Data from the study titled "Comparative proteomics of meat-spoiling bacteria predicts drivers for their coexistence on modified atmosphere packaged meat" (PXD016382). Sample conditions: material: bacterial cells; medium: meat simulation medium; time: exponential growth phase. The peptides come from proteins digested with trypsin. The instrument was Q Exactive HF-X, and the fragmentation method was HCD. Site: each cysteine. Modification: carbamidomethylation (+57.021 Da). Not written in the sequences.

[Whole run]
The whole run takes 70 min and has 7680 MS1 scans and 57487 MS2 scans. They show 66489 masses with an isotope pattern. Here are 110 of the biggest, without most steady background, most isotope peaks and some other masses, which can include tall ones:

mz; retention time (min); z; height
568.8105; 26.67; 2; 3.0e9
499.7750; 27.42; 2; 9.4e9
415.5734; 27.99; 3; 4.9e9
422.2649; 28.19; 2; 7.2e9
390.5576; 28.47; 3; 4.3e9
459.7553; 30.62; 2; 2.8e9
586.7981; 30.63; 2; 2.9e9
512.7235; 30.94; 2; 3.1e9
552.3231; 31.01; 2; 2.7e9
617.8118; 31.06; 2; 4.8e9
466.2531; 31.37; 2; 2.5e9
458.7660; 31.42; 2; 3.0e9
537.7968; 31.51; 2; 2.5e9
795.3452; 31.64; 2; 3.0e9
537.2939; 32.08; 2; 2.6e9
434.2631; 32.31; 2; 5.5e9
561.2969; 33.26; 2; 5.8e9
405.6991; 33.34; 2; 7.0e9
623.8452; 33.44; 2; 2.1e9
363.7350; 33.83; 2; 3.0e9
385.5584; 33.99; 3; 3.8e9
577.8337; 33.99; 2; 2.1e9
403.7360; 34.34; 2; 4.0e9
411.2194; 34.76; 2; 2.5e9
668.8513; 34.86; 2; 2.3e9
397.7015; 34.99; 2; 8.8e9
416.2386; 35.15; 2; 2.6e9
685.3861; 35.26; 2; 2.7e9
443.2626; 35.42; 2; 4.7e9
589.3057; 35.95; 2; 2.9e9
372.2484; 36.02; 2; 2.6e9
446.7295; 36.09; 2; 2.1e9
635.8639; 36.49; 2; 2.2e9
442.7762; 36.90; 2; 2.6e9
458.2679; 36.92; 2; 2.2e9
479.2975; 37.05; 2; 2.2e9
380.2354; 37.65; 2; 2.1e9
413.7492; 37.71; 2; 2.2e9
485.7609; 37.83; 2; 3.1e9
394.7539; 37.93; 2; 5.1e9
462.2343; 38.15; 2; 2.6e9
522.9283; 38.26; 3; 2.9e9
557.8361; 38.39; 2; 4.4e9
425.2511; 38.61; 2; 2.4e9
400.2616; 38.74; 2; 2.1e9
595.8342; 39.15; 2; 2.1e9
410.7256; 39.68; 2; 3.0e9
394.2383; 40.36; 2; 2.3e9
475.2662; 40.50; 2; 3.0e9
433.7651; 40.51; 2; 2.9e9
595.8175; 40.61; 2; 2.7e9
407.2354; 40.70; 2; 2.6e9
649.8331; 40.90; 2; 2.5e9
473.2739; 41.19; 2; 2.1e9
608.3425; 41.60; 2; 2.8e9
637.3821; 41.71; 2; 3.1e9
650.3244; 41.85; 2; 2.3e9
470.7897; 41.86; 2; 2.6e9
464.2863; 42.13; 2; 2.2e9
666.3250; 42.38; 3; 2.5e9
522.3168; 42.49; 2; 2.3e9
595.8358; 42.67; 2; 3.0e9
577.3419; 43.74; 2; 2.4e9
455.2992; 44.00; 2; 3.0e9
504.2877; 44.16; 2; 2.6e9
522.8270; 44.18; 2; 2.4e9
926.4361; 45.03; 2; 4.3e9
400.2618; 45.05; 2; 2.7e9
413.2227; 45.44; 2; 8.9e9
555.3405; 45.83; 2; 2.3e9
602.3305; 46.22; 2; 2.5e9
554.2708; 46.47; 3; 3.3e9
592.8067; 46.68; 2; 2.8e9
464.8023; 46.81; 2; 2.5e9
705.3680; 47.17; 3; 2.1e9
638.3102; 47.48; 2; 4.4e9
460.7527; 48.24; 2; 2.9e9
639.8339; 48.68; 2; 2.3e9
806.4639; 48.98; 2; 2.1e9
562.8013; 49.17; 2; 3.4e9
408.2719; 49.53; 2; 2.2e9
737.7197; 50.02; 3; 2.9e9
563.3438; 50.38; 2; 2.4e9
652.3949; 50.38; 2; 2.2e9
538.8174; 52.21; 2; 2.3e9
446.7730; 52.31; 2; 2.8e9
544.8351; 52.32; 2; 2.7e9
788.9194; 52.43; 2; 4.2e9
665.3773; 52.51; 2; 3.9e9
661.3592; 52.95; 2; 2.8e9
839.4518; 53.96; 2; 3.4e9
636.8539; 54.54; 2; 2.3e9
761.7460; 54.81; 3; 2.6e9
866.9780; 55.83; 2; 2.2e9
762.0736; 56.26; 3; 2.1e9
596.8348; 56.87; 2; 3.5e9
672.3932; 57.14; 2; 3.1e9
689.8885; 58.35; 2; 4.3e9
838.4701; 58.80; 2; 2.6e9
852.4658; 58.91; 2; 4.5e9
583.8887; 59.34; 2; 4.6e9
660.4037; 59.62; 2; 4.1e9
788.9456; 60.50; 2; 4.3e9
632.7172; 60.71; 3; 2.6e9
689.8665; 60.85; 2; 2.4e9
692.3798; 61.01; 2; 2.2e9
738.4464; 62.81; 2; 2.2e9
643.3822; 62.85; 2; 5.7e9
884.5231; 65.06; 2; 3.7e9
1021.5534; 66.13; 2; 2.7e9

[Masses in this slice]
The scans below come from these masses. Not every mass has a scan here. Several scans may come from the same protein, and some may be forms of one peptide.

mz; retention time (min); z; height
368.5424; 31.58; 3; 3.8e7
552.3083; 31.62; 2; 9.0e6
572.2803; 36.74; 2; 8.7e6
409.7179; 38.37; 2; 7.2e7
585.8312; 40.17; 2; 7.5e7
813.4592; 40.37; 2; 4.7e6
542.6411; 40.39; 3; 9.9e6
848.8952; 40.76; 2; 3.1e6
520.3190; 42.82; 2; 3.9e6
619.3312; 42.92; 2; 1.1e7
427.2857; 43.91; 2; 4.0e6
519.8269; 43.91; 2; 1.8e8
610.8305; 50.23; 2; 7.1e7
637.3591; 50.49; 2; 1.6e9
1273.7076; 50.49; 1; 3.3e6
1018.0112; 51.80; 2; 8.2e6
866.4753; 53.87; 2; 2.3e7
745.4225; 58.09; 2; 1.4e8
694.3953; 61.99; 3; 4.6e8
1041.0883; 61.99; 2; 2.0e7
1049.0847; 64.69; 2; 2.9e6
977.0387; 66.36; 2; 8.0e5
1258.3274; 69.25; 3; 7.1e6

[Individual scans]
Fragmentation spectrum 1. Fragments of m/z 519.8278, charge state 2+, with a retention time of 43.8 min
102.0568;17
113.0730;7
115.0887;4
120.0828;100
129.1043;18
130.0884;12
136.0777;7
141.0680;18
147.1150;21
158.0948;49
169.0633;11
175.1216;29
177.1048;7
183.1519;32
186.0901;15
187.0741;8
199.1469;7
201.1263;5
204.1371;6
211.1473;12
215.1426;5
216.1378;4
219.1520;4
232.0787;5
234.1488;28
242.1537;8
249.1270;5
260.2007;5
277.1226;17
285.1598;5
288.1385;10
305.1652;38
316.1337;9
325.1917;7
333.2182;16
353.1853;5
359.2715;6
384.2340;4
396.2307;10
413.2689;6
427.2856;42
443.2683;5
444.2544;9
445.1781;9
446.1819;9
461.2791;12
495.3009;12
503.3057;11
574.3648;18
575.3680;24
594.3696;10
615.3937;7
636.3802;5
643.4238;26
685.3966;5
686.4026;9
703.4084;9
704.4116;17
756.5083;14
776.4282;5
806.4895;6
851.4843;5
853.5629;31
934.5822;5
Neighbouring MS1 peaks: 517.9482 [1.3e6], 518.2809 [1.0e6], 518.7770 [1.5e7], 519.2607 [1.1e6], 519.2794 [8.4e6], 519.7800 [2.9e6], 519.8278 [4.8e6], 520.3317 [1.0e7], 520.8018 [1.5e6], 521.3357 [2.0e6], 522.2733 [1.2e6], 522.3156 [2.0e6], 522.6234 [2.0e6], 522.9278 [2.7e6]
Ion assignments:
y1 147.1150
y2 260.2007
y3 359.2715
y6 643.4238
y7 756.5083
y8 853.5629
y8 2+ 427.2856
b2 186.0901
b4 396.2307
y1-H2O 129.1043
y1-NH3 130.0884
b2-NH3 169.0633
a2 158.0948
int(NAV) 285.1598
int(PIN) 325.1917
int(PINAV) 495.3009
int(PINAVV) 594.3696
Peptide candidates:
* NAPINAVVLK, confident
From: Putative hemin transport system permease protein HrtB (BTBSAS_210012, A0A1D2KDE2)
Probable second peptide in the scan: EGFELQVSK [z=2] - b2 187.0741, y2 234.1488, y3 333.2182, y4 461.2791, y5 574.3648, y6 703.4084

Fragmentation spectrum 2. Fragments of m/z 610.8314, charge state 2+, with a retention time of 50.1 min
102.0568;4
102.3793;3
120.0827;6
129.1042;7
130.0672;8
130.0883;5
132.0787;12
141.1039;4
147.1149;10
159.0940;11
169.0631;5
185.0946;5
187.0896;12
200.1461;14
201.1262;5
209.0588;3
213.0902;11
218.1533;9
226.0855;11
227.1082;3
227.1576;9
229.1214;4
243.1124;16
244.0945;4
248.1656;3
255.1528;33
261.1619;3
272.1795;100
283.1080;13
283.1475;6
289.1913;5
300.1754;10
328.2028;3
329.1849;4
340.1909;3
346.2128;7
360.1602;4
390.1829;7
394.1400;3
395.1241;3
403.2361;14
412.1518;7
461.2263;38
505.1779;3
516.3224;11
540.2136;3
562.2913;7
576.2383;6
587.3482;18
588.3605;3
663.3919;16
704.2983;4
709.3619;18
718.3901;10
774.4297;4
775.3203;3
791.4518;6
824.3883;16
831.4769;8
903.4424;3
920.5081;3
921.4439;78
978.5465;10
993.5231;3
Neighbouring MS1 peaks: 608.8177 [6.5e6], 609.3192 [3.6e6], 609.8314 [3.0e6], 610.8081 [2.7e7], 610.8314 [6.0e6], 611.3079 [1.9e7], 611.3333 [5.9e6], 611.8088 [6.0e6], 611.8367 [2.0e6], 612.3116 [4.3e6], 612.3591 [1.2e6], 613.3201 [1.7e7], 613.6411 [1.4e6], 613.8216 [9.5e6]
Ion assignments:
y1 147.1149
y2 248.1656
y5 587.3482
y6 718.3901
y7 831.4769
y8 978.5465
b2 243.1124
b3 390.1829
y1-H2O 129.1042
y1-NH3 130.0883
b2-NH3 226.0855
E immonium 102.0568
F immonium 120.0827
Peptide candidates:
* NQFIMPEITK, probable
From: Putative hemin transport system permease protein HrtB (BTBSAS_210012, A0A1D2KDE2)

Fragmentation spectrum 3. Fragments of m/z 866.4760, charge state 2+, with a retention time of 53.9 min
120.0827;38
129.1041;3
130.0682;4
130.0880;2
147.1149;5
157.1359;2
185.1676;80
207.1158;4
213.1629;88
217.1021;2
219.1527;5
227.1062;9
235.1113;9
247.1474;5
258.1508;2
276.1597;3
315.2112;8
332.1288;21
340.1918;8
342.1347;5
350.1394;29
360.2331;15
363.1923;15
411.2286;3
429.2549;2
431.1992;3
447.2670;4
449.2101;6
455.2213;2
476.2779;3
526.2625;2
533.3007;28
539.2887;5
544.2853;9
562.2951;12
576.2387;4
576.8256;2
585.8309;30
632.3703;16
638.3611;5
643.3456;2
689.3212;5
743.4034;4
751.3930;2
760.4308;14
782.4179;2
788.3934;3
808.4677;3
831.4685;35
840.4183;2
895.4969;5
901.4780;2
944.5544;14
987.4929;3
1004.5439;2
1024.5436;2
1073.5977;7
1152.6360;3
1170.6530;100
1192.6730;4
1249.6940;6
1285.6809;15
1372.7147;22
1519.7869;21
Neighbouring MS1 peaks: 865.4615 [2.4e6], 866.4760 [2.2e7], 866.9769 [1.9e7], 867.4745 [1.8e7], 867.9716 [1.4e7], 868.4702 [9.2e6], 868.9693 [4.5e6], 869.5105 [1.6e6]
Ion assignments:
y1 147.1149
y2 276.1597
y3 363.1923
y4 476.2779
y5 533.3007
y6 632.3703
y7 760.4308
y8 831.4685
y9 944.5544
y10 1073.5977
y11 1170.6530
y11 2+ 585.8309
y12 1285.6809
y12 2+ 643.3456
y13 1372.7147
y14 1519.7869
b2 213.1629
b3 360.2331
b4 447.2670
b5 562.2951
b7 788.3934
b8 901.4780
y1-H2O 129.1041
y1-NH3 130.0880
y2-H2O 258.1508
y7-NH3 743.4034
y11-H2O 1152.6360
y11-H2O 2+ 576.8256
y14-H2O 2+ 751.3930
b4-H2O 429.2549
b5-H2O 544.2853
a2 185.1676
int(FS-CO) 207.1158
int(FS-H2O) 217.1021
int(VF-CO) 219.1527
int(PE) 227.1062
int(FS) 235.1113
int(VF) 247.1474
int(FSD-H2O) 332.1288
int(PEI) 340.1918
int(DPE) 342.1347
int(FSD) 350.1394
int(PEIA) 411.2286
int(VFSD) 449.2101
int(DPEI) 455.2213
int(PEIAQ) 539.2887
int(PEIAQV) 638.3611
F immonium 120.0827
Peptide candidates:
* IVFSDPEIAQVGLSEK, confident
From: Dihydrolipoyl dehydrogenase (lpdA, A0A1D2LH46)

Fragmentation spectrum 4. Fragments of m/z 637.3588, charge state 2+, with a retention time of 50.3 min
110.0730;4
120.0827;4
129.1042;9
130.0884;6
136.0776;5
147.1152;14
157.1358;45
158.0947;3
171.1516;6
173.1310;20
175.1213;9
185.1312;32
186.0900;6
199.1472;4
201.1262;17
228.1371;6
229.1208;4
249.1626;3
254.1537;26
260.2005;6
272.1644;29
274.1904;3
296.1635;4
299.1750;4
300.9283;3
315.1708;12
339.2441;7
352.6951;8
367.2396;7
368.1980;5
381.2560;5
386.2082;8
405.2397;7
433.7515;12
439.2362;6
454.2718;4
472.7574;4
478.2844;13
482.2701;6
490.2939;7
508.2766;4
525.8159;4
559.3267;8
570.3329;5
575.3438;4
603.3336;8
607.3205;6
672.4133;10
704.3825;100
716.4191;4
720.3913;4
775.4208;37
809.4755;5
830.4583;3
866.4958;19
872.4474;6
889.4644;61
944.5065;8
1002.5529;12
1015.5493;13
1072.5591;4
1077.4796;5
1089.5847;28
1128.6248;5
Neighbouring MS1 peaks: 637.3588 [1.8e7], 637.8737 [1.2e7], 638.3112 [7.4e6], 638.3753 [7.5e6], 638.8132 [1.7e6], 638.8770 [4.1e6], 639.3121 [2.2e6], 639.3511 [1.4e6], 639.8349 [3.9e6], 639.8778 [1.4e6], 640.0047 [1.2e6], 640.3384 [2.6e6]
Ion assignments:
y1 175.1213
y2 274.1904
y4 478.2844
y6 704.3825
y6 2+ 352.6951
y7 775.4208
y8 889.4644
y9 1002.5529
y10 1089.5847
b2 185.1312
b3 272.1644
b6 570.3329
y1-NH3 158.0947
y10-NH3 1072.5591
b3-H2O 254.1537
b4-H2O 367.2396
b5-NH3 482.2701
a2 157.1358
int(LS-CO) 173.1310
int(NA) 186.0900
int(LS) 201.1262
int(LN) 228.1371
int(LNA) 299.1750
int(SLN) 315.1708
int(SLNA) 386.2082
F immonium 120.0827
Peptide candidates:
* ALSLNAPEGFVR, confident
From: Dihydrolipoyl dehydrogenase (lpdA, A0A1D2LH46)

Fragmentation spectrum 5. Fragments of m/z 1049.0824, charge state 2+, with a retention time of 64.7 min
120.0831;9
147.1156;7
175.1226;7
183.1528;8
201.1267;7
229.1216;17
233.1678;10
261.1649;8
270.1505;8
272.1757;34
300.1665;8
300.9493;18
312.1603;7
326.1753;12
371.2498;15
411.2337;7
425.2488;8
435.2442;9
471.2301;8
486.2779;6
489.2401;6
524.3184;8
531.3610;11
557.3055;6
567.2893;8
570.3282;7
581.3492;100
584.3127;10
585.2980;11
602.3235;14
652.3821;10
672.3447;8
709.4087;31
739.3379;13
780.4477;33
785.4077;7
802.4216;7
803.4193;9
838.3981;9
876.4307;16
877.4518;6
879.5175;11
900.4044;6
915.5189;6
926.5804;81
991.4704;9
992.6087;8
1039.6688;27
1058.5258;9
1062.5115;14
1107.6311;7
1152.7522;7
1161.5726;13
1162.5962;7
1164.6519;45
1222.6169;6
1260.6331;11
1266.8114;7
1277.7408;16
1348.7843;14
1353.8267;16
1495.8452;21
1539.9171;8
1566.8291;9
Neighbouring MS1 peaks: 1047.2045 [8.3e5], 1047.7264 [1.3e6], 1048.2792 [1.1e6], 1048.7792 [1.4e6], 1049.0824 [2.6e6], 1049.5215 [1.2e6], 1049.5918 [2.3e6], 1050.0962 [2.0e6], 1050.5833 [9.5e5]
Ion assignments:
y1 147.1156
y5 581.3492
y6 652.3821
y7 709.4087
y8 780.4477
y9 879.5175
y10 992.6087
y11 1107.6311
y12 1164.6519
y13 1277.7408
y14 1348.7843
y15 1495.8452
b5 489.2401
b6 602.3235
b3-H2O 270.1505
b5-H2O 471.2301
b6-H2O 584.3127
b6-NH3 585.2980
b8-H2O 802.4216
int(PLAH(+15.99)) 435.2442
F immonium 120.0831
Peptide candidates:
* TSVSNIFAIGDIVAGAPLAH(+15.99)K, likely
From: Dihydrolipoyl dehydrogenase (lpdA, A0A1D2LH46), if the peptide is right

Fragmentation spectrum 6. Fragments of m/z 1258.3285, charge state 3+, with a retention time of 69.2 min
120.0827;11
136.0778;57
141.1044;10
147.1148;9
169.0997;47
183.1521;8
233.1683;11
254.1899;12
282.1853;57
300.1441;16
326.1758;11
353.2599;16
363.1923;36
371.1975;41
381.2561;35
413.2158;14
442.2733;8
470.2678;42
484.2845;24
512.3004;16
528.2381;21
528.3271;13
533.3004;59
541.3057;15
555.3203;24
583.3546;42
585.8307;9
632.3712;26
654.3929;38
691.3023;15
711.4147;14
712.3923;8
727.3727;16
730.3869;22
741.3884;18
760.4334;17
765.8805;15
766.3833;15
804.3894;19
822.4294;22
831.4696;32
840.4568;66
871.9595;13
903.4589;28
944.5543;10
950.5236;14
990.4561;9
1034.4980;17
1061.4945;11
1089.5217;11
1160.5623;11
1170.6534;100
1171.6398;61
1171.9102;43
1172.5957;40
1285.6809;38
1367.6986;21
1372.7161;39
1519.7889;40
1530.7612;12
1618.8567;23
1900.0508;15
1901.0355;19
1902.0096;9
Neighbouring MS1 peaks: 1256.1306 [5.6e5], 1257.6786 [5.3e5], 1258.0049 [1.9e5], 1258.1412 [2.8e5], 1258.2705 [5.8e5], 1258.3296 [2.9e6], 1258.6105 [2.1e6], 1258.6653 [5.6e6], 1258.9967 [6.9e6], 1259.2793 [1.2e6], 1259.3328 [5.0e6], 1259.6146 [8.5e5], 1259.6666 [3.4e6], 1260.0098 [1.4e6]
Against scan 3, the neutral mass is about 2041.03 Da heavier. Recurring here: scan 3's y7, y8, y9, y11, y11 2+, y12, y13 and y14.
Ion assignments:
y1 147.1148
y3 363.1923
y5 533.3004
y6 632.3712
y7 760.4334
y8 831.4696
y9 944.5543
y11 1170.6534
y11 2+ 585.8307
y12 1285.6809
y13 1372.7161
y14 1519.7889
y15 1618.8567
y18 1900.0508
y18 2+ 950.5236
b4 371.1975
b5 470.2678
b6 583.3546
b7 654.3929
b8 711.4147
b9 840.4568
b14 1367.6986
b15 1530.7612
a5 442.2733
int(PA-CO) 141.1044
int(PA) 169.0997
int(PAI) 282.1853
int(MPA) 300.1441
int(PAIV) 381.2561
int(PSEVD) 528.2381
int(PAIVF) 528.3271
int(PSEVDY) 691.3023
F immonium 120.0827
Y immonium 136.0778
Peptide candidates:
* VAAEVIAGEPSEVDYIVMPAIVFSDPEIAQVGLSEK, confident
From: Dihydrolipoyl dehydrogenase (lpdA, A0A1D2LH46)

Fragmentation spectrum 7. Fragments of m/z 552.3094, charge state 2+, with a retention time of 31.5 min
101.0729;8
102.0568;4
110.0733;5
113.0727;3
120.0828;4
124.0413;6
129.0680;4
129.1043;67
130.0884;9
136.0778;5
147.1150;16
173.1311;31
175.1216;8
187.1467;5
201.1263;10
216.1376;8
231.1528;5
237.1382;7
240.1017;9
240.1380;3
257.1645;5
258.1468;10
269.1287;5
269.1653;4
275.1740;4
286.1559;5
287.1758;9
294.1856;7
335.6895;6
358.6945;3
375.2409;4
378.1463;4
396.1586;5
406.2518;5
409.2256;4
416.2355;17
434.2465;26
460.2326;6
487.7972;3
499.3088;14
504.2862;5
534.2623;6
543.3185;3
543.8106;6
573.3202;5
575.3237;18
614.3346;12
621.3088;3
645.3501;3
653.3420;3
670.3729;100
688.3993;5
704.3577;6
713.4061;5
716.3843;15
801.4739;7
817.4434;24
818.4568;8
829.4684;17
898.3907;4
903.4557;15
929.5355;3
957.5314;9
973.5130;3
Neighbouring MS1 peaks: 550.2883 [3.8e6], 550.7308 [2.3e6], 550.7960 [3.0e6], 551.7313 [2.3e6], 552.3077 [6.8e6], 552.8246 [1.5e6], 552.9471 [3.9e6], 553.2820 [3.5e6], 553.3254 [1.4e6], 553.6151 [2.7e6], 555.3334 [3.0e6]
Ion assignments:
y1 175.1216
y5 460.2326
y6 573.3202
y7 670.3729
y7 2+ 335.6895
y8 817.4434
y8 2+ 409.2256
b3 287.1758
b4 434.2465
y7-NH3 653.3420
b3-H2O 269.1653
b4-H2O 416.2355
a4 406.2518
F immonium 120.0828
Peptide candidates:
* ASKFPLGGNGR, confident
From: Dihydrolipoyl dehydrogenase (lpdA, A0A1D2LH46)

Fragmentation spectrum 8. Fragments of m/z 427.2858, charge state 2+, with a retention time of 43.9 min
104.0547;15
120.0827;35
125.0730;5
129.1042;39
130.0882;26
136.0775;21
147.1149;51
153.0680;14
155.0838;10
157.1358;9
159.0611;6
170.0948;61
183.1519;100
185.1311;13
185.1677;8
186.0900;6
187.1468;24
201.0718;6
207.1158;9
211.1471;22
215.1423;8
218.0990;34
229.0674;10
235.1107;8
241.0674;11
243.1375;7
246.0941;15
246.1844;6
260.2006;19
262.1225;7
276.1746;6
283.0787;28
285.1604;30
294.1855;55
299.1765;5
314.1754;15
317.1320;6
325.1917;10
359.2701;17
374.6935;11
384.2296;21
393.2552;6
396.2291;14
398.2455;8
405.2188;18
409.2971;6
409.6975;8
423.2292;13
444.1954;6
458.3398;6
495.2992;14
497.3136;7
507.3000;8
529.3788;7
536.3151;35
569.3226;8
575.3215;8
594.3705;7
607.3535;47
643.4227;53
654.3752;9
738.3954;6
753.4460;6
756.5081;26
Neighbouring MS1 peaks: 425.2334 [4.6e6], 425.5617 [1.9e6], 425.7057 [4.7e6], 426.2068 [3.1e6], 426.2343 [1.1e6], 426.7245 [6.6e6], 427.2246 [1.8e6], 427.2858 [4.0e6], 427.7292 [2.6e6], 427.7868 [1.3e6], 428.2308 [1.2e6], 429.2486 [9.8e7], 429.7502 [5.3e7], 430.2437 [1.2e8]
Compared with scan 1, the neutral mass is about 185.08 Da lighter. The two peak together, so the shorter may have broken off the longer in the ion source. Shared peaks include scan 1's y1, y2, y3, y6 and y7. Moved by the same mass: scan 1's b4 to 211.1471 (b2 here).
Ion assignments:
y1 147.1149
y2 260.2006
y3 359.2701
y4 458.3398
y5 529.3788
y6 643.4227
y7 756.5081
b2 211.1471
b3 325.1917
b4 396.2291
b5 495.2992
b6 594.3705
y1-H2O 129.1042
y1-NH3 130.0882
a2 183.1519
int(NAV) 285.1604
int(INA) 299.1765
int(NAVV) 384.2296
int(INAV) 398.2455
Peptide candidates:
* PINAVVLK, confident
From: Putative hemin transport system permease protein HrtB (BTBSAS_210012, A0A1D2KDE2)

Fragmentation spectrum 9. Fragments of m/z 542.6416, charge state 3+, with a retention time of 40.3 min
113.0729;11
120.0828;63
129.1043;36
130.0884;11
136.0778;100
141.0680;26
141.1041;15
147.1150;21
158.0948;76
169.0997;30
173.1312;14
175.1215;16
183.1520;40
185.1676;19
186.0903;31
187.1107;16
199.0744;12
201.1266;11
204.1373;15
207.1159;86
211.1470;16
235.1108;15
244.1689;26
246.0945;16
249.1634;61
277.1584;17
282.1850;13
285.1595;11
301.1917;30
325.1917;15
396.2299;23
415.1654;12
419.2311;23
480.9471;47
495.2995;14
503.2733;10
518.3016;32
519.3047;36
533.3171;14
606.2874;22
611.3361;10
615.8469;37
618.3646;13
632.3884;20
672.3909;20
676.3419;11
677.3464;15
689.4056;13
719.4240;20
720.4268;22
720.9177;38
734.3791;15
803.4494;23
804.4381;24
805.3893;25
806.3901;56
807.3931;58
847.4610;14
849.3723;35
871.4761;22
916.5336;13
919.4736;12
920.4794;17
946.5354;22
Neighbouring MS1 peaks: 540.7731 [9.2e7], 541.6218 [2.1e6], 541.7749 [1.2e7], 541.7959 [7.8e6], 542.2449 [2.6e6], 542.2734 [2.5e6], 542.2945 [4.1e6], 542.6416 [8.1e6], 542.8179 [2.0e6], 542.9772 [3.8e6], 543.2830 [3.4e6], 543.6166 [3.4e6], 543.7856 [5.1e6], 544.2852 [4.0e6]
Against scan 1, this peptide measures about 587.26 Da heavier. The peaks in common include that scan's b2, b4 and y1. Moved by the same mass, divided by the ion's charge: that scan's y2 to 847.4610 (y8 here), y3 to 946.5354 (y9 here), y8 2+ to 720.9177 (y14 2+ here).
Ion assignments:
y1 147.1150
y6 606.2874
y7 734.3791
y8 847.4610
y9 946.5354
y12 2+ 615.8469
y13 2+ 672.3909
y14 2+ 720.9177
y14 3+ 480.9471
b2 186.0903
b4 396.2299
y1-H2O 129.1043
y1-NH3 130.0884
a2 158.0948
Peptide candidates:
* NAPINAVVLKGEDASK, probable
From: Putative hemin transport system permease protein HrtB (BTBSAS_210012, A0A1D2KDE2)
Probable second peptide in the scan: KGIYAVGDVCTYPGK [z=3] - y2 204.1373, y3 301.1917, b5 533.3171, b6 632.3884, b7 689.4056, b8 804.4381

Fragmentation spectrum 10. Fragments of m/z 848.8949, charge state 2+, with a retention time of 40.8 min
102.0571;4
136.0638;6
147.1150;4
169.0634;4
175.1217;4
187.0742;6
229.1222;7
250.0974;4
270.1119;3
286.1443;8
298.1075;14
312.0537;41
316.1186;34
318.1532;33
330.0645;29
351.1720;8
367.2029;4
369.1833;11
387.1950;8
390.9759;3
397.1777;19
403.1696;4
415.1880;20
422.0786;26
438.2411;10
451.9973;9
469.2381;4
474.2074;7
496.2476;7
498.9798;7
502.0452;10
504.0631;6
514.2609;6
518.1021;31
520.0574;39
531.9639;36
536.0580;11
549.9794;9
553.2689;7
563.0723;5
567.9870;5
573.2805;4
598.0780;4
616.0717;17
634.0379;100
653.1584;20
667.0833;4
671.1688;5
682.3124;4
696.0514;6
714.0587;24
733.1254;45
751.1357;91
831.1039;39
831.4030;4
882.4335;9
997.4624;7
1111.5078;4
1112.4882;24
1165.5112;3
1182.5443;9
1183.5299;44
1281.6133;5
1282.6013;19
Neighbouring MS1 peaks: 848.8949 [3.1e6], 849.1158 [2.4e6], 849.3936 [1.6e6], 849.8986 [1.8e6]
Ion assignments:
y1 147.1150
y3 367.2029
y4 438.2411
y5 553.2689
y6 682.3124
y8 882.4335
y9 997.4624
y10 1112.4882
y11 1183.5299
y12 1282.6013
b2 187.0742
b3 316.1186
b4 415.1880
b5 514.2609
y11-H2O 1165.5112
b2-H2O 169.0634
b3-H2O 298.1075
b4-H2O 397.1777
b5-H2O 496.2476
a1 102.0571
a4 387.1950
int(GEV) 286.1443
Peptide candidates:
* EGEVVAN(+0.98)DSLEDAGYK, confident
From: Putative hemin transport system permease protein HrtB (BTBSAS_210012, A0A1D2KDE2)

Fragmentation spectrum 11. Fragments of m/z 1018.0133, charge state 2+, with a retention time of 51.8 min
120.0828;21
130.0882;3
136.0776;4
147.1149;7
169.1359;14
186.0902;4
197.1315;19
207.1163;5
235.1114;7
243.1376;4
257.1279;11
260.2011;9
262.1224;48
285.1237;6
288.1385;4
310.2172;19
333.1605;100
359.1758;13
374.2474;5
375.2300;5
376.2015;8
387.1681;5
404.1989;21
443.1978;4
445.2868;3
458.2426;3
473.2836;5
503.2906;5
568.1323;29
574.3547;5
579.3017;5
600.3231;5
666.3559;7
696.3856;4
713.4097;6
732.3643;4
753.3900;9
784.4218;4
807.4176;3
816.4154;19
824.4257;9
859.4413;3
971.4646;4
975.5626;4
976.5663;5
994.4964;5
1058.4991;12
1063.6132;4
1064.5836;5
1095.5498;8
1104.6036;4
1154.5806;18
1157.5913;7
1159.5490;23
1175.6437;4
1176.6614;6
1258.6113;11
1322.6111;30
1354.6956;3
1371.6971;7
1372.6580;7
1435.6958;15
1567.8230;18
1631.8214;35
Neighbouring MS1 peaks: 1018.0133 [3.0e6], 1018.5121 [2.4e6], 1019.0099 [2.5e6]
Ion assignments:
y1 147.1149
y2 260.2011
y3 375.2300
y4 503.2906
y5 666.3559
y6 753.3900
y7 824.4257
y8 971.4646
y9 1058.4991
y10 1159.5490
y11 1322.6111
y12 1435.6958
y14 1631.8214
y14 2+ 816.4154
b2 262.1224
b3 333.1605
b4 404.1989
b6 600.3231
b7 713.4097
y1-NH3 130.0882
y9-CH4SO 994.4964
y10-CH4SO 1095.5498
y11-CH4SO 1258.6113
y12-CH4SO 1371.6971
y14-CH4SO 1567.8230
y14-H2O 2+ 807.4176
b4-NH3 387.1681
b7-NH3 696.3856
b8-NH3 859.4413
a4 376.2015
int(PV-CO) 169.1359
int(NA) 186.0902
int(PV) 197.1315
int(NAA) 257.1279
int(PVL) 310.2172
int(PVLY) 473.2836
F immonium 120.0828
Y immonium 136.0776
Peptide candidates:
* FNAAPVLYTSM(+15.99)ASYQDLK, confident
From: Putative hemin transport system permease protein HrtB (BTBSAS_210012, A0A1D2KDE2)
Probable second peptide in the scan: IELCDNLAEGGTSVSIGVAK [z=2] - b2 243.1376, y4 374.2474, y11 975.5626, y12 1104.6036, y13 1175.6437

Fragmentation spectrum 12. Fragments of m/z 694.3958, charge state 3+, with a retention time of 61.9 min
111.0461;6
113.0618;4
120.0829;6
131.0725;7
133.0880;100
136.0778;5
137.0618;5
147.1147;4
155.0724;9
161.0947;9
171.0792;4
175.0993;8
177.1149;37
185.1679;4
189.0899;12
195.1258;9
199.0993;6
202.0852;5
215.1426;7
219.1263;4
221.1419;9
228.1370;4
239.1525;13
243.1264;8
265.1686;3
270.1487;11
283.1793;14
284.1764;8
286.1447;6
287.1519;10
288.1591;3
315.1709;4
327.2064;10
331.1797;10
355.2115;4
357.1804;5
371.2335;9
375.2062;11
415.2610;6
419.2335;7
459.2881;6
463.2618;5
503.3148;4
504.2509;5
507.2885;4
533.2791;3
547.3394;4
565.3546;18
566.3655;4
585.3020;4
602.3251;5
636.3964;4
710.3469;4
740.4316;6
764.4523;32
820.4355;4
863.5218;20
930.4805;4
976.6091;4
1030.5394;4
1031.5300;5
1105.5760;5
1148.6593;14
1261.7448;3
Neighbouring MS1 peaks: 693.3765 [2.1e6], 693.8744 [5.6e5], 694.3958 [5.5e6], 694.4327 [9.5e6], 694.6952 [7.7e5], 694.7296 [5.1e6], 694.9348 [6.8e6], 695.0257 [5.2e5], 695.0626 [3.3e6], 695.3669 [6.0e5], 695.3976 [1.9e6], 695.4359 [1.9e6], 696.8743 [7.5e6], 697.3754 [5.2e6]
Ion assignments:
y1 147.1147
y2 284.1764
y3 355.2115
y5 565.3546
y5 2+ 283.1793
y6 636.3964
y8 764.4523
y9 863.5218
y10 976.6091
y12 1148.6593
y13 1261.7448
y15 2+ 740.4316
b2 189.0899
b3 288.1591
b6 602.3251
b8 820.4355
b11 1105.5760
b2-H2O 171.0792
b3-H2O 270.1487
b4-H2O 357.1804
b6-NH3 585.3020
a2 161.0947
int(VAG) 228.1370
int(IGD) 286.1447
int(SNI) 315.1709
int(NIF) 375.2062
F immonium 120.0829
Peptide candidates:
* TSVSNIFAIGDIVAGAPLAHK, confident
From: Dihydrolipoyl dehydrogenase (lpdA, A0A1D2LH46)

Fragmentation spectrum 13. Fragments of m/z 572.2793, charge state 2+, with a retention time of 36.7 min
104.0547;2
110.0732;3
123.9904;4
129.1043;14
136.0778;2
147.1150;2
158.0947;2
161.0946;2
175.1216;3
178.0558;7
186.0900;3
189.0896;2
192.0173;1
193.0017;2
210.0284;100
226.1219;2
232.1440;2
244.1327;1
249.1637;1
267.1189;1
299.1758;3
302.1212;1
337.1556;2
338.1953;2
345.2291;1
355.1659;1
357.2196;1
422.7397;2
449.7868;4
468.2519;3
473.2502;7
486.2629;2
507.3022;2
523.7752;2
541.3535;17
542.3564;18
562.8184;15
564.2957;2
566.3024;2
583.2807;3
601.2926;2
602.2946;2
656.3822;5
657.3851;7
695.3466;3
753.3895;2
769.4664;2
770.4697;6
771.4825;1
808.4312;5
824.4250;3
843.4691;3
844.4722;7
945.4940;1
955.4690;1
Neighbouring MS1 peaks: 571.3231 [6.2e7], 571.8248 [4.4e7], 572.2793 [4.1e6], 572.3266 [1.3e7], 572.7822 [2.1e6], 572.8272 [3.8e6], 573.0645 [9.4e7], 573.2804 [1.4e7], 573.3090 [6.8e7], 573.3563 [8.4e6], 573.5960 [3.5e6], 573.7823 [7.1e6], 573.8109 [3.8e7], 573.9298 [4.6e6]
Compared with scan 11, the neutral mass is about 891.47 Da lighter. The peaks in common include scan 11's y1, y6 and y7.
Ion assignments:
y1 147.1150
y6 753.3895
y7 824.4250
y8 955.4690
b2 189.0896
y1-H2O 129.1043
y3-H2O 357.2196
y4-NH3 486.2629
b3-H2O 302.1212
a2 161.0946
M immonium 104.0547
Y immonium 136.0778
Peptide candidates:
* TSMASYQDLK, probable
From: Putative hemin transport system permease protein HrtB (BTBSAS_210012, A0A1D2KDE2)

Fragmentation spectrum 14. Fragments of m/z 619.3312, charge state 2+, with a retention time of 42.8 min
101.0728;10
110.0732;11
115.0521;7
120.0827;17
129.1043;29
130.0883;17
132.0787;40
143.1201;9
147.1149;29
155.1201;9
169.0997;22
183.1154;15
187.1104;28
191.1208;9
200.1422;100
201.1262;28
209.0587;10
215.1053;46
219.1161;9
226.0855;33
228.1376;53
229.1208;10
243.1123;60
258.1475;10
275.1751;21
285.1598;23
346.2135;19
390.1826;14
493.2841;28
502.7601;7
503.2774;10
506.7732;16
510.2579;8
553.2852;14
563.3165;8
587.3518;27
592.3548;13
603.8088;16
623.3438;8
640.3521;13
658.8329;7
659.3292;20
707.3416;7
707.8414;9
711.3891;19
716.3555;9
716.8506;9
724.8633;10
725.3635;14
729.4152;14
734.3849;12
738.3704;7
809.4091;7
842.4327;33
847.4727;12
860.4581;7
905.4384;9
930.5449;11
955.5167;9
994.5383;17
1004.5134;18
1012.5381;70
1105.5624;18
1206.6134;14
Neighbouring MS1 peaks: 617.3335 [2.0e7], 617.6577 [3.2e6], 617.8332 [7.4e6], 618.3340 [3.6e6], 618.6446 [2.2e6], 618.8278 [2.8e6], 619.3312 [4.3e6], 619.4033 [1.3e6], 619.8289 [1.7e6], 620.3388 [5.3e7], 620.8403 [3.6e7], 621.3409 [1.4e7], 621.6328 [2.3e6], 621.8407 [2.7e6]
Ion assignments:
y1 147.1149
y5 587.3518
y6 734.3849
y7 847.4727
y8 994.5383
b2 243.1123
b3 390.1826
y1-H2O 129.1043
y1-NH3 130.0883
y8-CH4SO 930.5449
b2-NH3 226.0855
Q immonium 101.0728
F immonium 120.0827
Peptide candidates:
* NQFIM(+15.99)PEITK via the M+1 peak, likely
From: Putative hemin transport system permease protein HrtB (BTBSAS_210012, A0A1D2KDE2), if the peptide is right

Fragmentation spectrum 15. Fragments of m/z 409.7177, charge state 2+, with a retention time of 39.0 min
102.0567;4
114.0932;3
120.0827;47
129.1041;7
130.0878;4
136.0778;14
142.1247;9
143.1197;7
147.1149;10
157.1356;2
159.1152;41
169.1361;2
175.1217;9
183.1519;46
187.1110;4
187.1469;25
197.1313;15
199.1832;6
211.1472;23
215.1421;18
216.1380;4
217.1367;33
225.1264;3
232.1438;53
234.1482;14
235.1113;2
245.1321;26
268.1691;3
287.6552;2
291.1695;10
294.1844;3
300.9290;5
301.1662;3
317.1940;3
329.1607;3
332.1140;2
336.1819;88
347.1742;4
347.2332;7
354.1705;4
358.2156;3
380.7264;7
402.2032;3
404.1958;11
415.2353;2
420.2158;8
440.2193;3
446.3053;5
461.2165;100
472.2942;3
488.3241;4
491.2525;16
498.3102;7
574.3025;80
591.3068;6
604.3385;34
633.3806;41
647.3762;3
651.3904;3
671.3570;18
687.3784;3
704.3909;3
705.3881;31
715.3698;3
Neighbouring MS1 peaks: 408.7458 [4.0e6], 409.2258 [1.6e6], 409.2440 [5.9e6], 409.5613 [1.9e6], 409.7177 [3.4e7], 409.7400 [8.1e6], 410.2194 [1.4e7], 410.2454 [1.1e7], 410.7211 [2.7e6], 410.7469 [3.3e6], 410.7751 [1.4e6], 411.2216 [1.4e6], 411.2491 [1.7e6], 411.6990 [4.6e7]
Ion assignments:
y1 175.1217
y2 232.1438
y3 347.1742
y4 404.1958
y5 461.2165
y6 574.3025
y6 2+ 287.6552
y7 671.3570
y7 2+ 336.1819
b2 245.1321
b3 358.2156
b4 415.2353
y3-H2O 329.1607
a2 217.1367
int(PL-CO) 183.1519
int(PL) 211.1472
int(PLG) 268.1691
int(PLGGN(+0.98)) 440.2193
F immonium 120.0827
Peptide candidates:
* FPLGGN(+0.98)GR, confident
From: Dihydrolipoyl dehydrogenase (lpdA, A0A1D2LH46)

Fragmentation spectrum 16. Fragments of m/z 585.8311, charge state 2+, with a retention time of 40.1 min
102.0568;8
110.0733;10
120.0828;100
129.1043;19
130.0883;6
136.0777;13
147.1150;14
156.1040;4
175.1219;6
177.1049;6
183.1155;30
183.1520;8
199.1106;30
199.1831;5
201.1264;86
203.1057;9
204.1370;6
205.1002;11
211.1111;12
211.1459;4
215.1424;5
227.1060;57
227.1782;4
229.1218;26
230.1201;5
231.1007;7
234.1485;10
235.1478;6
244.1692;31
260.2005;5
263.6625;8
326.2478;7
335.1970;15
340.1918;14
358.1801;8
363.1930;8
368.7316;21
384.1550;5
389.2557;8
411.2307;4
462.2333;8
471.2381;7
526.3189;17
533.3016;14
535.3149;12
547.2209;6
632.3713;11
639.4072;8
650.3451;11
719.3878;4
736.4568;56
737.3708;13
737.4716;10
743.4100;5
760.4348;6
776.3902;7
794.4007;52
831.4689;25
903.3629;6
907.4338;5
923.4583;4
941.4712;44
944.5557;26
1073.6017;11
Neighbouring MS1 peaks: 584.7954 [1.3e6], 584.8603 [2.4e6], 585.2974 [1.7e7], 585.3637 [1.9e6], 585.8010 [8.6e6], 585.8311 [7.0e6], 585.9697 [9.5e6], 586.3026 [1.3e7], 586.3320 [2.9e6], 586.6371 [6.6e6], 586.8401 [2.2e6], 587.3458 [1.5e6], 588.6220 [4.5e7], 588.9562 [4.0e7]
Relative to scan 3, the neutral mass is about 561.29 Da lighter. Shared peaks include scan 3's y1, y3, y5, y6, y7, y8, y9 and y10. Moved by the same mass: scan 3's b7 to 227.1060 (b2 here), b8 to 340.1918 (b3 here).
Ion assignments:
y1 147.1150
y3 363.1930
y5 533.3016
y6 632.3713
y7 760.4348
y8 831.4689
y9 944.5557
y10 1073.6017
b2 227.1060
b3 340.1918
b4 411.2307
y1-H2O 129.1043
y1-NH3 130.0883
y7-NH3 743.4100
a2 199.1106
E immonium 102.0568
Peptide candidates:
* PEIAQVGLSEK, confident
From: Dihydrolipoyl dehydrogenase (lpdA, A0A1D2LH46)

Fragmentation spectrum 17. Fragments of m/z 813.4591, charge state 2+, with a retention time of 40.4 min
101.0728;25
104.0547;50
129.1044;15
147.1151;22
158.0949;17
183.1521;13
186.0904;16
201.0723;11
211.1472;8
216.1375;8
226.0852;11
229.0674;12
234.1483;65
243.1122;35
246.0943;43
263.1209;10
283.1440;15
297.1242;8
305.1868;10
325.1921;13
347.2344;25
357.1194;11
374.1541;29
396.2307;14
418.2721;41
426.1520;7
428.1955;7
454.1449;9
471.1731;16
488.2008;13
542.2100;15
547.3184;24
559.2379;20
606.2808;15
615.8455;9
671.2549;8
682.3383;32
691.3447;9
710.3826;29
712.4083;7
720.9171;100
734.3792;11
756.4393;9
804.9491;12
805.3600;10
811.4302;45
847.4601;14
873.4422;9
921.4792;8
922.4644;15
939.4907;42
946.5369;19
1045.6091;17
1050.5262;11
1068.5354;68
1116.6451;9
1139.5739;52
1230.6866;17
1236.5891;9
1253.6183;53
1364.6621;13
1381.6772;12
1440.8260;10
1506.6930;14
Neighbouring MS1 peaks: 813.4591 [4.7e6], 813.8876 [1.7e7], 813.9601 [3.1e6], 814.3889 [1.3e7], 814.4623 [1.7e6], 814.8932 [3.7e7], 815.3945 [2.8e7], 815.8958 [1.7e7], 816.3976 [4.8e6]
Same neutral mass as scan 9, at another charge and at about the same time. Shared peaks include that scan's b4, y1, y6, y7, y8, y9, y12 2+ and y14 2+.
Ion assignments:
y1 147.1151
y2 234.1483
y3 305.1868
y6 606.2808
y7 734.3792
y8 847.4601
y9 946.5369
y10 1045.6091
y11 1116.6451
y12 1230.6866
y12 2+ 615.8455
y14 1440.8260
y14 2+ 720.9171
y15 2+ 756.4393
b2 186.0904
b3 283.1440
b4 396.2307
y1-H2O 129.1044
y2-H2O 216.1375
y14-NH3 2+ 712.4083
a2 158.0949
precursor-NH3 2+ 804.9491
int(PIN) 325.1921
Peptide candidates:
* NAPINAVVLKGEDASK, confident
From: Putative hemin transport system permease protein HrtB (BTBSAS_210012, A0A1D2KDE2)

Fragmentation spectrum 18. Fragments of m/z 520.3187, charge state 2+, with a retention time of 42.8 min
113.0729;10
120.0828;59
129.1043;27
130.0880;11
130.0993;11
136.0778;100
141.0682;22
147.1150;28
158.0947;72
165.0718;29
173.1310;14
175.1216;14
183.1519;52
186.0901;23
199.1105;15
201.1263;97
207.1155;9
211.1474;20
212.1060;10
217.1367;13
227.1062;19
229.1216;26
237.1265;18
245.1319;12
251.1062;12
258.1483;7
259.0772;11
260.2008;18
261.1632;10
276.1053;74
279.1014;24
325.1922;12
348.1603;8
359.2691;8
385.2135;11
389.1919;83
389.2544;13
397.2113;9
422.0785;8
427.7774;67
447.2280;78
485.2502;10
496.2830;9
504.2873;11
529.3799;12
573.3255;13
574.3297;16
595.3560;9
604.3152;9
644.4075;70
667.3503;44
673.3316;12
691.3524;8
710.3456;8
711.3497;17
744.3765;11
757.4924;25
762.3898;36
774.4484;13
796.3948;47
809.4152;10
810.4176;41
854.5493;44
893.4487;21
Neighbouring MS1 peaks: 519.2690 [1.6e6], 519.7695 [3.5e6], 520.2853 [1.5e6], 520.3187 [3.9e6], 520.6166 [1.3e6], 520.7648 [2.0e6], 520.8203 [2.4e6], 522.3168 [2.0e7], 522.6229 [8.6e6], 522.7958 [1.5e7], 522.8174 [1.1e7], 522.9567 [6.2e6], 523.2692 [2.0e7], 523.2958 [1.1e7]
Compared with scan 1, the neutral mass is about 0.98 Da heavier. Recurring here: scan 1's b2, y1, y2 and y3. Shifted by that mass, divided by the ion's charge: scan 1's y6 to 644.4075, y7 to 757.4924, y8 to 854.5493, y8 2+ to 427.7774.
Ion assignments:
y1 147.1150
y2 260.2008
y3 359.2691
y5 529.3799
y6 644.4075
y7 757.4924
y8 854.5493
y8 2+ 427.7774
b2 186.0901
y1-H2O 129.1043
y1-NH3 130.0880
a2 158.0947
int(N(+0.98)AVV) 385.2135
int(APIN(+0.98)) 397.2113
int(PIN(+0.98)AV) 496.2830
int(PIN(+0.98)AVV) 595.3560
Peptide candidates:
* NAPIN(+0.98)AVVLK, confident
From: Putative hemin transport system permease protein HrtB (BTBSAS_210012, A0A1D2KDE2)

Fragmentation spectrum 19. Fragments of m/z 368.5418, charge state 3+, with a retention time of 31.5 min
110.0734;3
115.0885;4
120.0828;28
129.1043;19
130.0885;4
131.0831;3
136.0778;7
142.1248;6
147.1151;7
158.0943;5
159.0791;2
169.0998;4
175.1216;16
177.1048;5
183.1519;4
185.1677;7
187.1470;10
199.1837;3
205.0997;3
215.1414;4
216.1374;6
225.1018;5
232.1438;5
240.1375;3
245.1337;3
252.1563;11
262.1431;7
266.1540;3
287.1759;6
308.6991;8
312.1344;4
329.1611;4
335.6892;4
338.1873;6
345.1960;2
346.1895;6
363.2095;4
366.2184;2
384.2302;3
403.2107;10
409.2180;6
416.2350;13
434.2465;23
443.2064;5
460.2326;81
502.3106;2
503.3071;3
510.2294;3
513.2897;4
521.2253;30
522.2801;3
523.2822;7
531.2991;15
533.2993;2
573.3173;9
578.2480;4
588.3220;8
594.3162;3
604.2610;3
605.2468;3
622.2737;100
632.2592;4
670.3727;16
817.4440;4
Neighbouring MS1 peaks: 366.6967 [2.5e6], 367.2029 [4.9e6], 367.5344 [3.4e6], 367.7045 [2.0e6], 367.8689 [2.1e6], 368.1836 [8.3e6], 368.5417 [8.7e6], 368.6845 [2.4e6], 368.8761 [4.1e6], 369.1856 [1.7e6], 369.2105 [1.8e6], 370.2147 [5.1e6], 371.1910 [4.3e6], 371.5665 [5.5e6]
Same neutral mass as scan 7, in a different charge state and at about the same time. Shared peaks include that scan's b3, b4, y1, y5, y6, y7, y7 2+ and y8.
Ion assignments:
y1 175.1216
y2 232.1438
y3 346.1895
y4 403.2107
y5 460.2326
y6 573.3173
y7 670.3727
y7 2+ 335.6892
y8 817.4440
b2 159.0791
b3 287.1759
b4 434.2465
b5 531.2991
b5 2+ 266.1540
y1-NH3 158.0943
y3-NH3 329.1611
y5-NH3 443.2064
b4-H2O 416.2350
b5-H2O 513.2897
a2 131.0831
a5 503.3071
int(SK) 216.1374
int(FP) 245.1337
int(SKF-H2O) 345.1960
int(SKF) 363.2095
F immonium 120.0828
Peptide candidates:
* ASKFPLGGNGR, confident
From: Dihydrolipoyl dehydrogenase (lpdA, A0A1D2LH46)

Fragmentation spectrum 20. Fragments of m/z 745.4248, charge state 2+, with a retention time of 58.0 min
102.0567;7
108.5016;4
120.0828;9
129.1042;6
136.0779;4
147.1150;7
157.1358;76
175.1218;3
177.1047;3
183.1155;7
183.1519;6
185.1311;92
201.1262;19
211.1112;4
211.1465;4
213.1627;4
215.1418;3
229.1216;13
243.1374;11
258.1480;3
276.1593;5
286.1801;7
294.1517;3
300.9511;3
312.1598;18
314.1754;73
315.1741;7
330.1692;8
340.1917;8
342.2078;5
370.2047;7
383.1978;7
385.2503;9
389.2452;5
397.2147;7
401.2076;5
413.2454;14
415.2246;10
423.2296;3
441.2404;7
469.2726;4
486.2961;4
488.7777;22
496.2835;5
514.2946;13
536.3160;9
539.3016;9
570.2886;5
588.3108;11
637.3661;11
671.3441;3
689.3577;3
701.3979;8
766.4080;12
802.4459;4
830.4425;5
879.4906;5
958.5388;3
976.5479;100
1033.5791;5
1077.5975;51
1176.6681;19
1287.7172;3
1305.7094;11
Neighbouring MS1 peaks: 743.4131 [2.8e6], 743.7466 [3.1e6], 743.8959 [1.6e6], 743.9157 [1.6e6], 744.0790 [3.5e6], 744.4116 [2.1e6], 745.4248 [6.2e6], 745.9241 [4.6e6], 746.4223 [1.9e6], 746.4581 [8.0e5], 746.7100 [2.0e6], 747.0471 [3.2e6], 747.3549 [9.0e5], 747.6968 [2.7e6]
Ion assignments:
y1 147.1150
y2 276.1593
y3 389.2452
y4 536.3160
y5 637.3661
y6 766.4080
y7 879.4906
y8 976.5479
y8 2+ 488.7777
y9 1077.5975
y9 2+ 539.3016
y10 1176.6681
y11 1305.7094
b2 185.1311
b3 314.1754
b4 413.2454
b5 514.2946
y1-H2O 129.1042
y2-H2O 258.1480
y8-H2O 958.5388
b5-H2O 496.2835
a2 157.1358
a3 286.1801
a4 385.2503
a5 486.2961
int(VT-H2O) 183.1155
int(PI-CO) 183.1519
int(VT) 201.1262
int(EV-H2O) 211.1112
int(PI) 211.1465
int(LE-CO) 215.1418
int(EV) 229.1216
int(LE) 243.1374
int(EVT-H2O) 312.1598
int(EVT) 330.1692
int(PIE) 340.1917
int(LEV) 342.2078
int(TPIE) 441.2404
int(PIETF) 588.3108
int(PIETFI) 701.3979
E immonium 102.0567
F immonium 120.0828
Peptide candidates:
* ALEVTPIETFIEK, confident
From: Putative hemin transport system permease protein HrtB (BTBSAS_210012, A0A1D2KDE2)

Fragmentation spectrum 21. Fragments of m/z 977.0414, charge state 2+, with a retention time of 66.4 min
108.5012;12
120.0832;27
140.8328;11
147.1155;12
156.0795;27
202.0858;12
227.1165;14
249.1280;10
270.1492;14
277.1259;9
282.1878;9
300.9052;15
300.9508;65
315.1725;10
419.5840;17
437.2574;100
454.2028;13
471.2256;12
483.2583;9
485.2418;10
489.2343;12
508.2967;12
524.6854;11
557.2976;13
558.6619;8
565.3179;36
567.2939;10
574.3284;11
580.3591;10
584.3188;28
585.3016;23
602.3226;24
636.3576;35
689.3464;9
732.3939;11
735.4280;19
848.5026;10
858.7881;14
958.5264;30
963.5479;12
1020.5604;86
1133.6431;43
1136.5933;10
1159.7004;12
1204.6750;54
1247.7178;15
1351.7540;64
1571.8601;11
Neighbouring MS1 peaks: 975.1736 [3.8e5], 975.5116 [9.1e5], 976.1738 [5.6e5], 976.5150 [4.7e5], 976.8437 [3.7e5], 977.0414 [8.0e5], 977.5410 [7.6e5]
Compared with scan 12, the neutral mass is about 128.10 Da lighter. The peaks in common include scan 12's b6. Shifted by that mass: scan 12's y2 to 156.0795 (y1 here), y3 to 227.1165 (y2 here), y5 to 437.2574 (y4 here), y6 to 508.2967 (y5 here), y8 to 636.3576 (y7 here).
Ion assignments:
y1 156.0795
y2 227.1165
y4 437.2574
y5 508.2967
y6 565.3179
y7 636.3576
y8 735.4280
y9 848.5026
y10 963.5479
y11 1020.5604
y12 1133.6431
y13 1204.6750
y14 1351.7540
b5 489.2343
b6 602.3226
b3-H2O 270.1492
b5-H2O 471.2256
b6-H2O 584.3188
b6-NH3 585.3016
a6 574.3284
int(SN) 202.0858
int(SNI) 315.1725
F immonium 120.0832
Peptide candidates:
* TSVSNIFAIGDIVAGAPLAH, confident
From: Dihydrolipoyl dehydrogenase (lpdA, A0A1D2LH46)

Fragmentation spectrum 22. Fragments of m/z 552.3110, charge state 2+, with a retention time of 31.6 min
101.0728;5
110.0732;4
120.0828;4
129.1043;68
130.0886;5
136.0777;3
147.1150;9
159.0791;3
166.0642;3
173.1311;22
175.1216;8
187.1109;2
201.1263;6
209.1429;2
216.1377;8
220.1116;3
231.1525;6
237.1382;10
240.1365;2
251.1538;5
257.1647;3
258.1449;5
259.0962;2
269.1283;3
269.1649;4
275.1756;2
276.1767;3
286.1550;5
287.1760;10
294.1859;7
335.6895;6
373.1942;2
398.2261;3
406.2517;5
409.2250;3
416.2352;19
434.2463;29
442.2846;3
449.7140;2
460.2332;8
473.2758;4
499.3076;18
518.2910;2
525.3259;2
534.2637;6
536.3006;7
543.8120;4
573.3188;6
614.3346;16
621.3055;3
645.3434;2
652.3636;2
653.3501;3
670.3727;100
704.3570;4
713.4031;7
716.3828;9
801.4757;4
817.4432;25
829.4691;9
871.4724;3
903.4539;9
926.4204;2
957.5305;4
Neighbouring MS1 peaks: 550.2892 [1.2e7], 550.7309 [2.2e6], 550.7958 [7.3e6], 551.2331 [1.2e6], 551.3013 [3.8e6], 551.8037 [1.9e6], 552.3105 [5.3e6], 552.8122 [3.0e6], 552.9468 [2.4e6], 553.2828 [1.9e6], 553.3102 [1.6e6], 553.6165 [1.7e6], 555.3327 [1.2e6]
The same precursor as scan 7 and at about the same time. Shared peaks include that scan's b4, y1, y5, y6, y7, y7 2+, y8 and y8 2+.
Ion assignments:
y1 175.1216
y5 460.2332
y6 573.3188
y7 670.3727
y7 2+ 335.6895
y8 817.4432
y8 2+ 409.2250
y9 2+ 473.2758
b2 159.0791
b3 287.1760
b4 434.2463
y7-NH3 653.3501
b3-H2O 269.1649
b4-H2O 416.2352
a4 406.2517
int(SK) 216.1377
int(KF) 276.1767
F immonium 120.0828
Peptide candidates:
* ASKFPLGGNGR, confident
From: Dihydrolipoyl dehydrogenase (lpdA, A0A1D2LH46)
Probable second peptide in the scan: ERPVYALQK [z=2] - y1 147.1150, y2 275.1756, b2 286.1550, b5 645.3434, b6 716.3828, b7 829.4691, b8 957.5305

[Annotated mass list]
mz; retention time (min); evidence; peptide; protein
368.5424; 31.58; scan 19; ASKFPLGGNGR; lpdA
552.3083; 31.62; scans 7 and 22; ASKFPLGGNGR; lpdA
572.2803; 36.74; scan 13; TSMASYQDLK; Putative hemin transport system permease protein HrtB (A0A1D2KDE2)
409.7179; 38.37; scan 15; FPLGGN(+0.98)GR; lpdA
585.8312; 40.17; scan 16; PEIAQVGLSEK; lpdA
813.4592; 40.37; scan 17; NAPINAVVLKGEDASK; Putative hemin transport system permease protein HrtB (A0A1D2KDE2)
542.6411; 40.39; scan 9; NAPINAVVLKGEDASK; Putative hemin transport system permease protein HrtB (A0A1D2KDE2)
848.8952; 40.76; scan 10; EGEVVAN(+0.98)DSLEDAGYK; Putative hemin transport system permease protein HrtB (A0A1D2KDE2)
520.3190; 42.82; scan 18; NAPIN(+0.98)AVVLK; Putative hemin transport system permease protein HrtB (A0A1D2KDE2)
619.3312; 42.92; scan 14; NQFIM(+15.99)PEITK via the M+1 peak (uncertain); Putative hemin transport system permease protein HrtB (A0A1D2KDE2), if the peptide is right
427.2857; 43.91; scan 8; PINAVVLK; Putative hemin transport system permease protein HrtB (A0A1D2KDE2)
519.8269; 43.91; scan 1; NAPINAVVLK; Putative hemin transport system permease protein HrtB (A0A1D2KDE2)
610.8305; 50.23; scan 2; NQFIMPEITK; Putative hemin transport system permease protein HrtB (A0A1D2KDE2)
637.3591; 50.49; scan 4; ALSLNAPEGFVR; lpdA
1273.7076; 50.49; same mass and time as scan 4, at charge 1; ALSLNAPEGFVR; lpdA
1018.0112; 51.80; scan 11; FNAAPVLYTSM(+15.99)ASYQDLK; Putative hemin transport system permease protein HrtB (A0A1D2KDE2)
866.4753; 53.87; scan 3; IVFSDPEIAQVGLSEK; lpdA
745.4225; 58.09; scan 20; ALEVTPIETFIEK; Putative hemin transport system permease protein HrtB (A0A1D2KDE2)
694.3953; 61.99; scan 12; TSVSNIFAIGDIVAGAPLAHK; lpdA
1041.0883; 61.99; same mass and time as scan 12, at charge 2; TSVSNIFAIGDIVAGAPLAHK; lpdA
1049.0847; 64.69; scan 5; TSVSNIFAIGDIVAGAPLAH(+15.99)K (uncertain); lpdA, if the peptide is right
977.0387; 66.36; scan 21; TSVSNIFAIGDIVAGAPLAH; lpdA
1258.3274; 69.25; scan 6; VAAEVIAGEPSEVDYIVMPAIVFSDPEIAQVGLSEK; lpdA

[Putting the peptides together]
- Scans 1, 2, 8, 9, 10, 11, 13, 17, 18 and 20: 8 peptides of Putative hemin transport system permease protein HrtB (BTBSAS_210012, A0A1D2KDE2). These scans cover residues 114-123, 130-145, 170-187, 195-210 and 216-228 of its 358 residues. Scan 14 may belong here too.
- Scans 3, 4, 6, 7, 12, 15, 16, 19, 21 and 22: 8 peptides of Dihydrolipoyl dehydrogenase (lpdA, A0A1D2LH46). These scans cover residues 304-324, 331-366 and 377-399 of its 467 residues. Scan 5 may belong here too.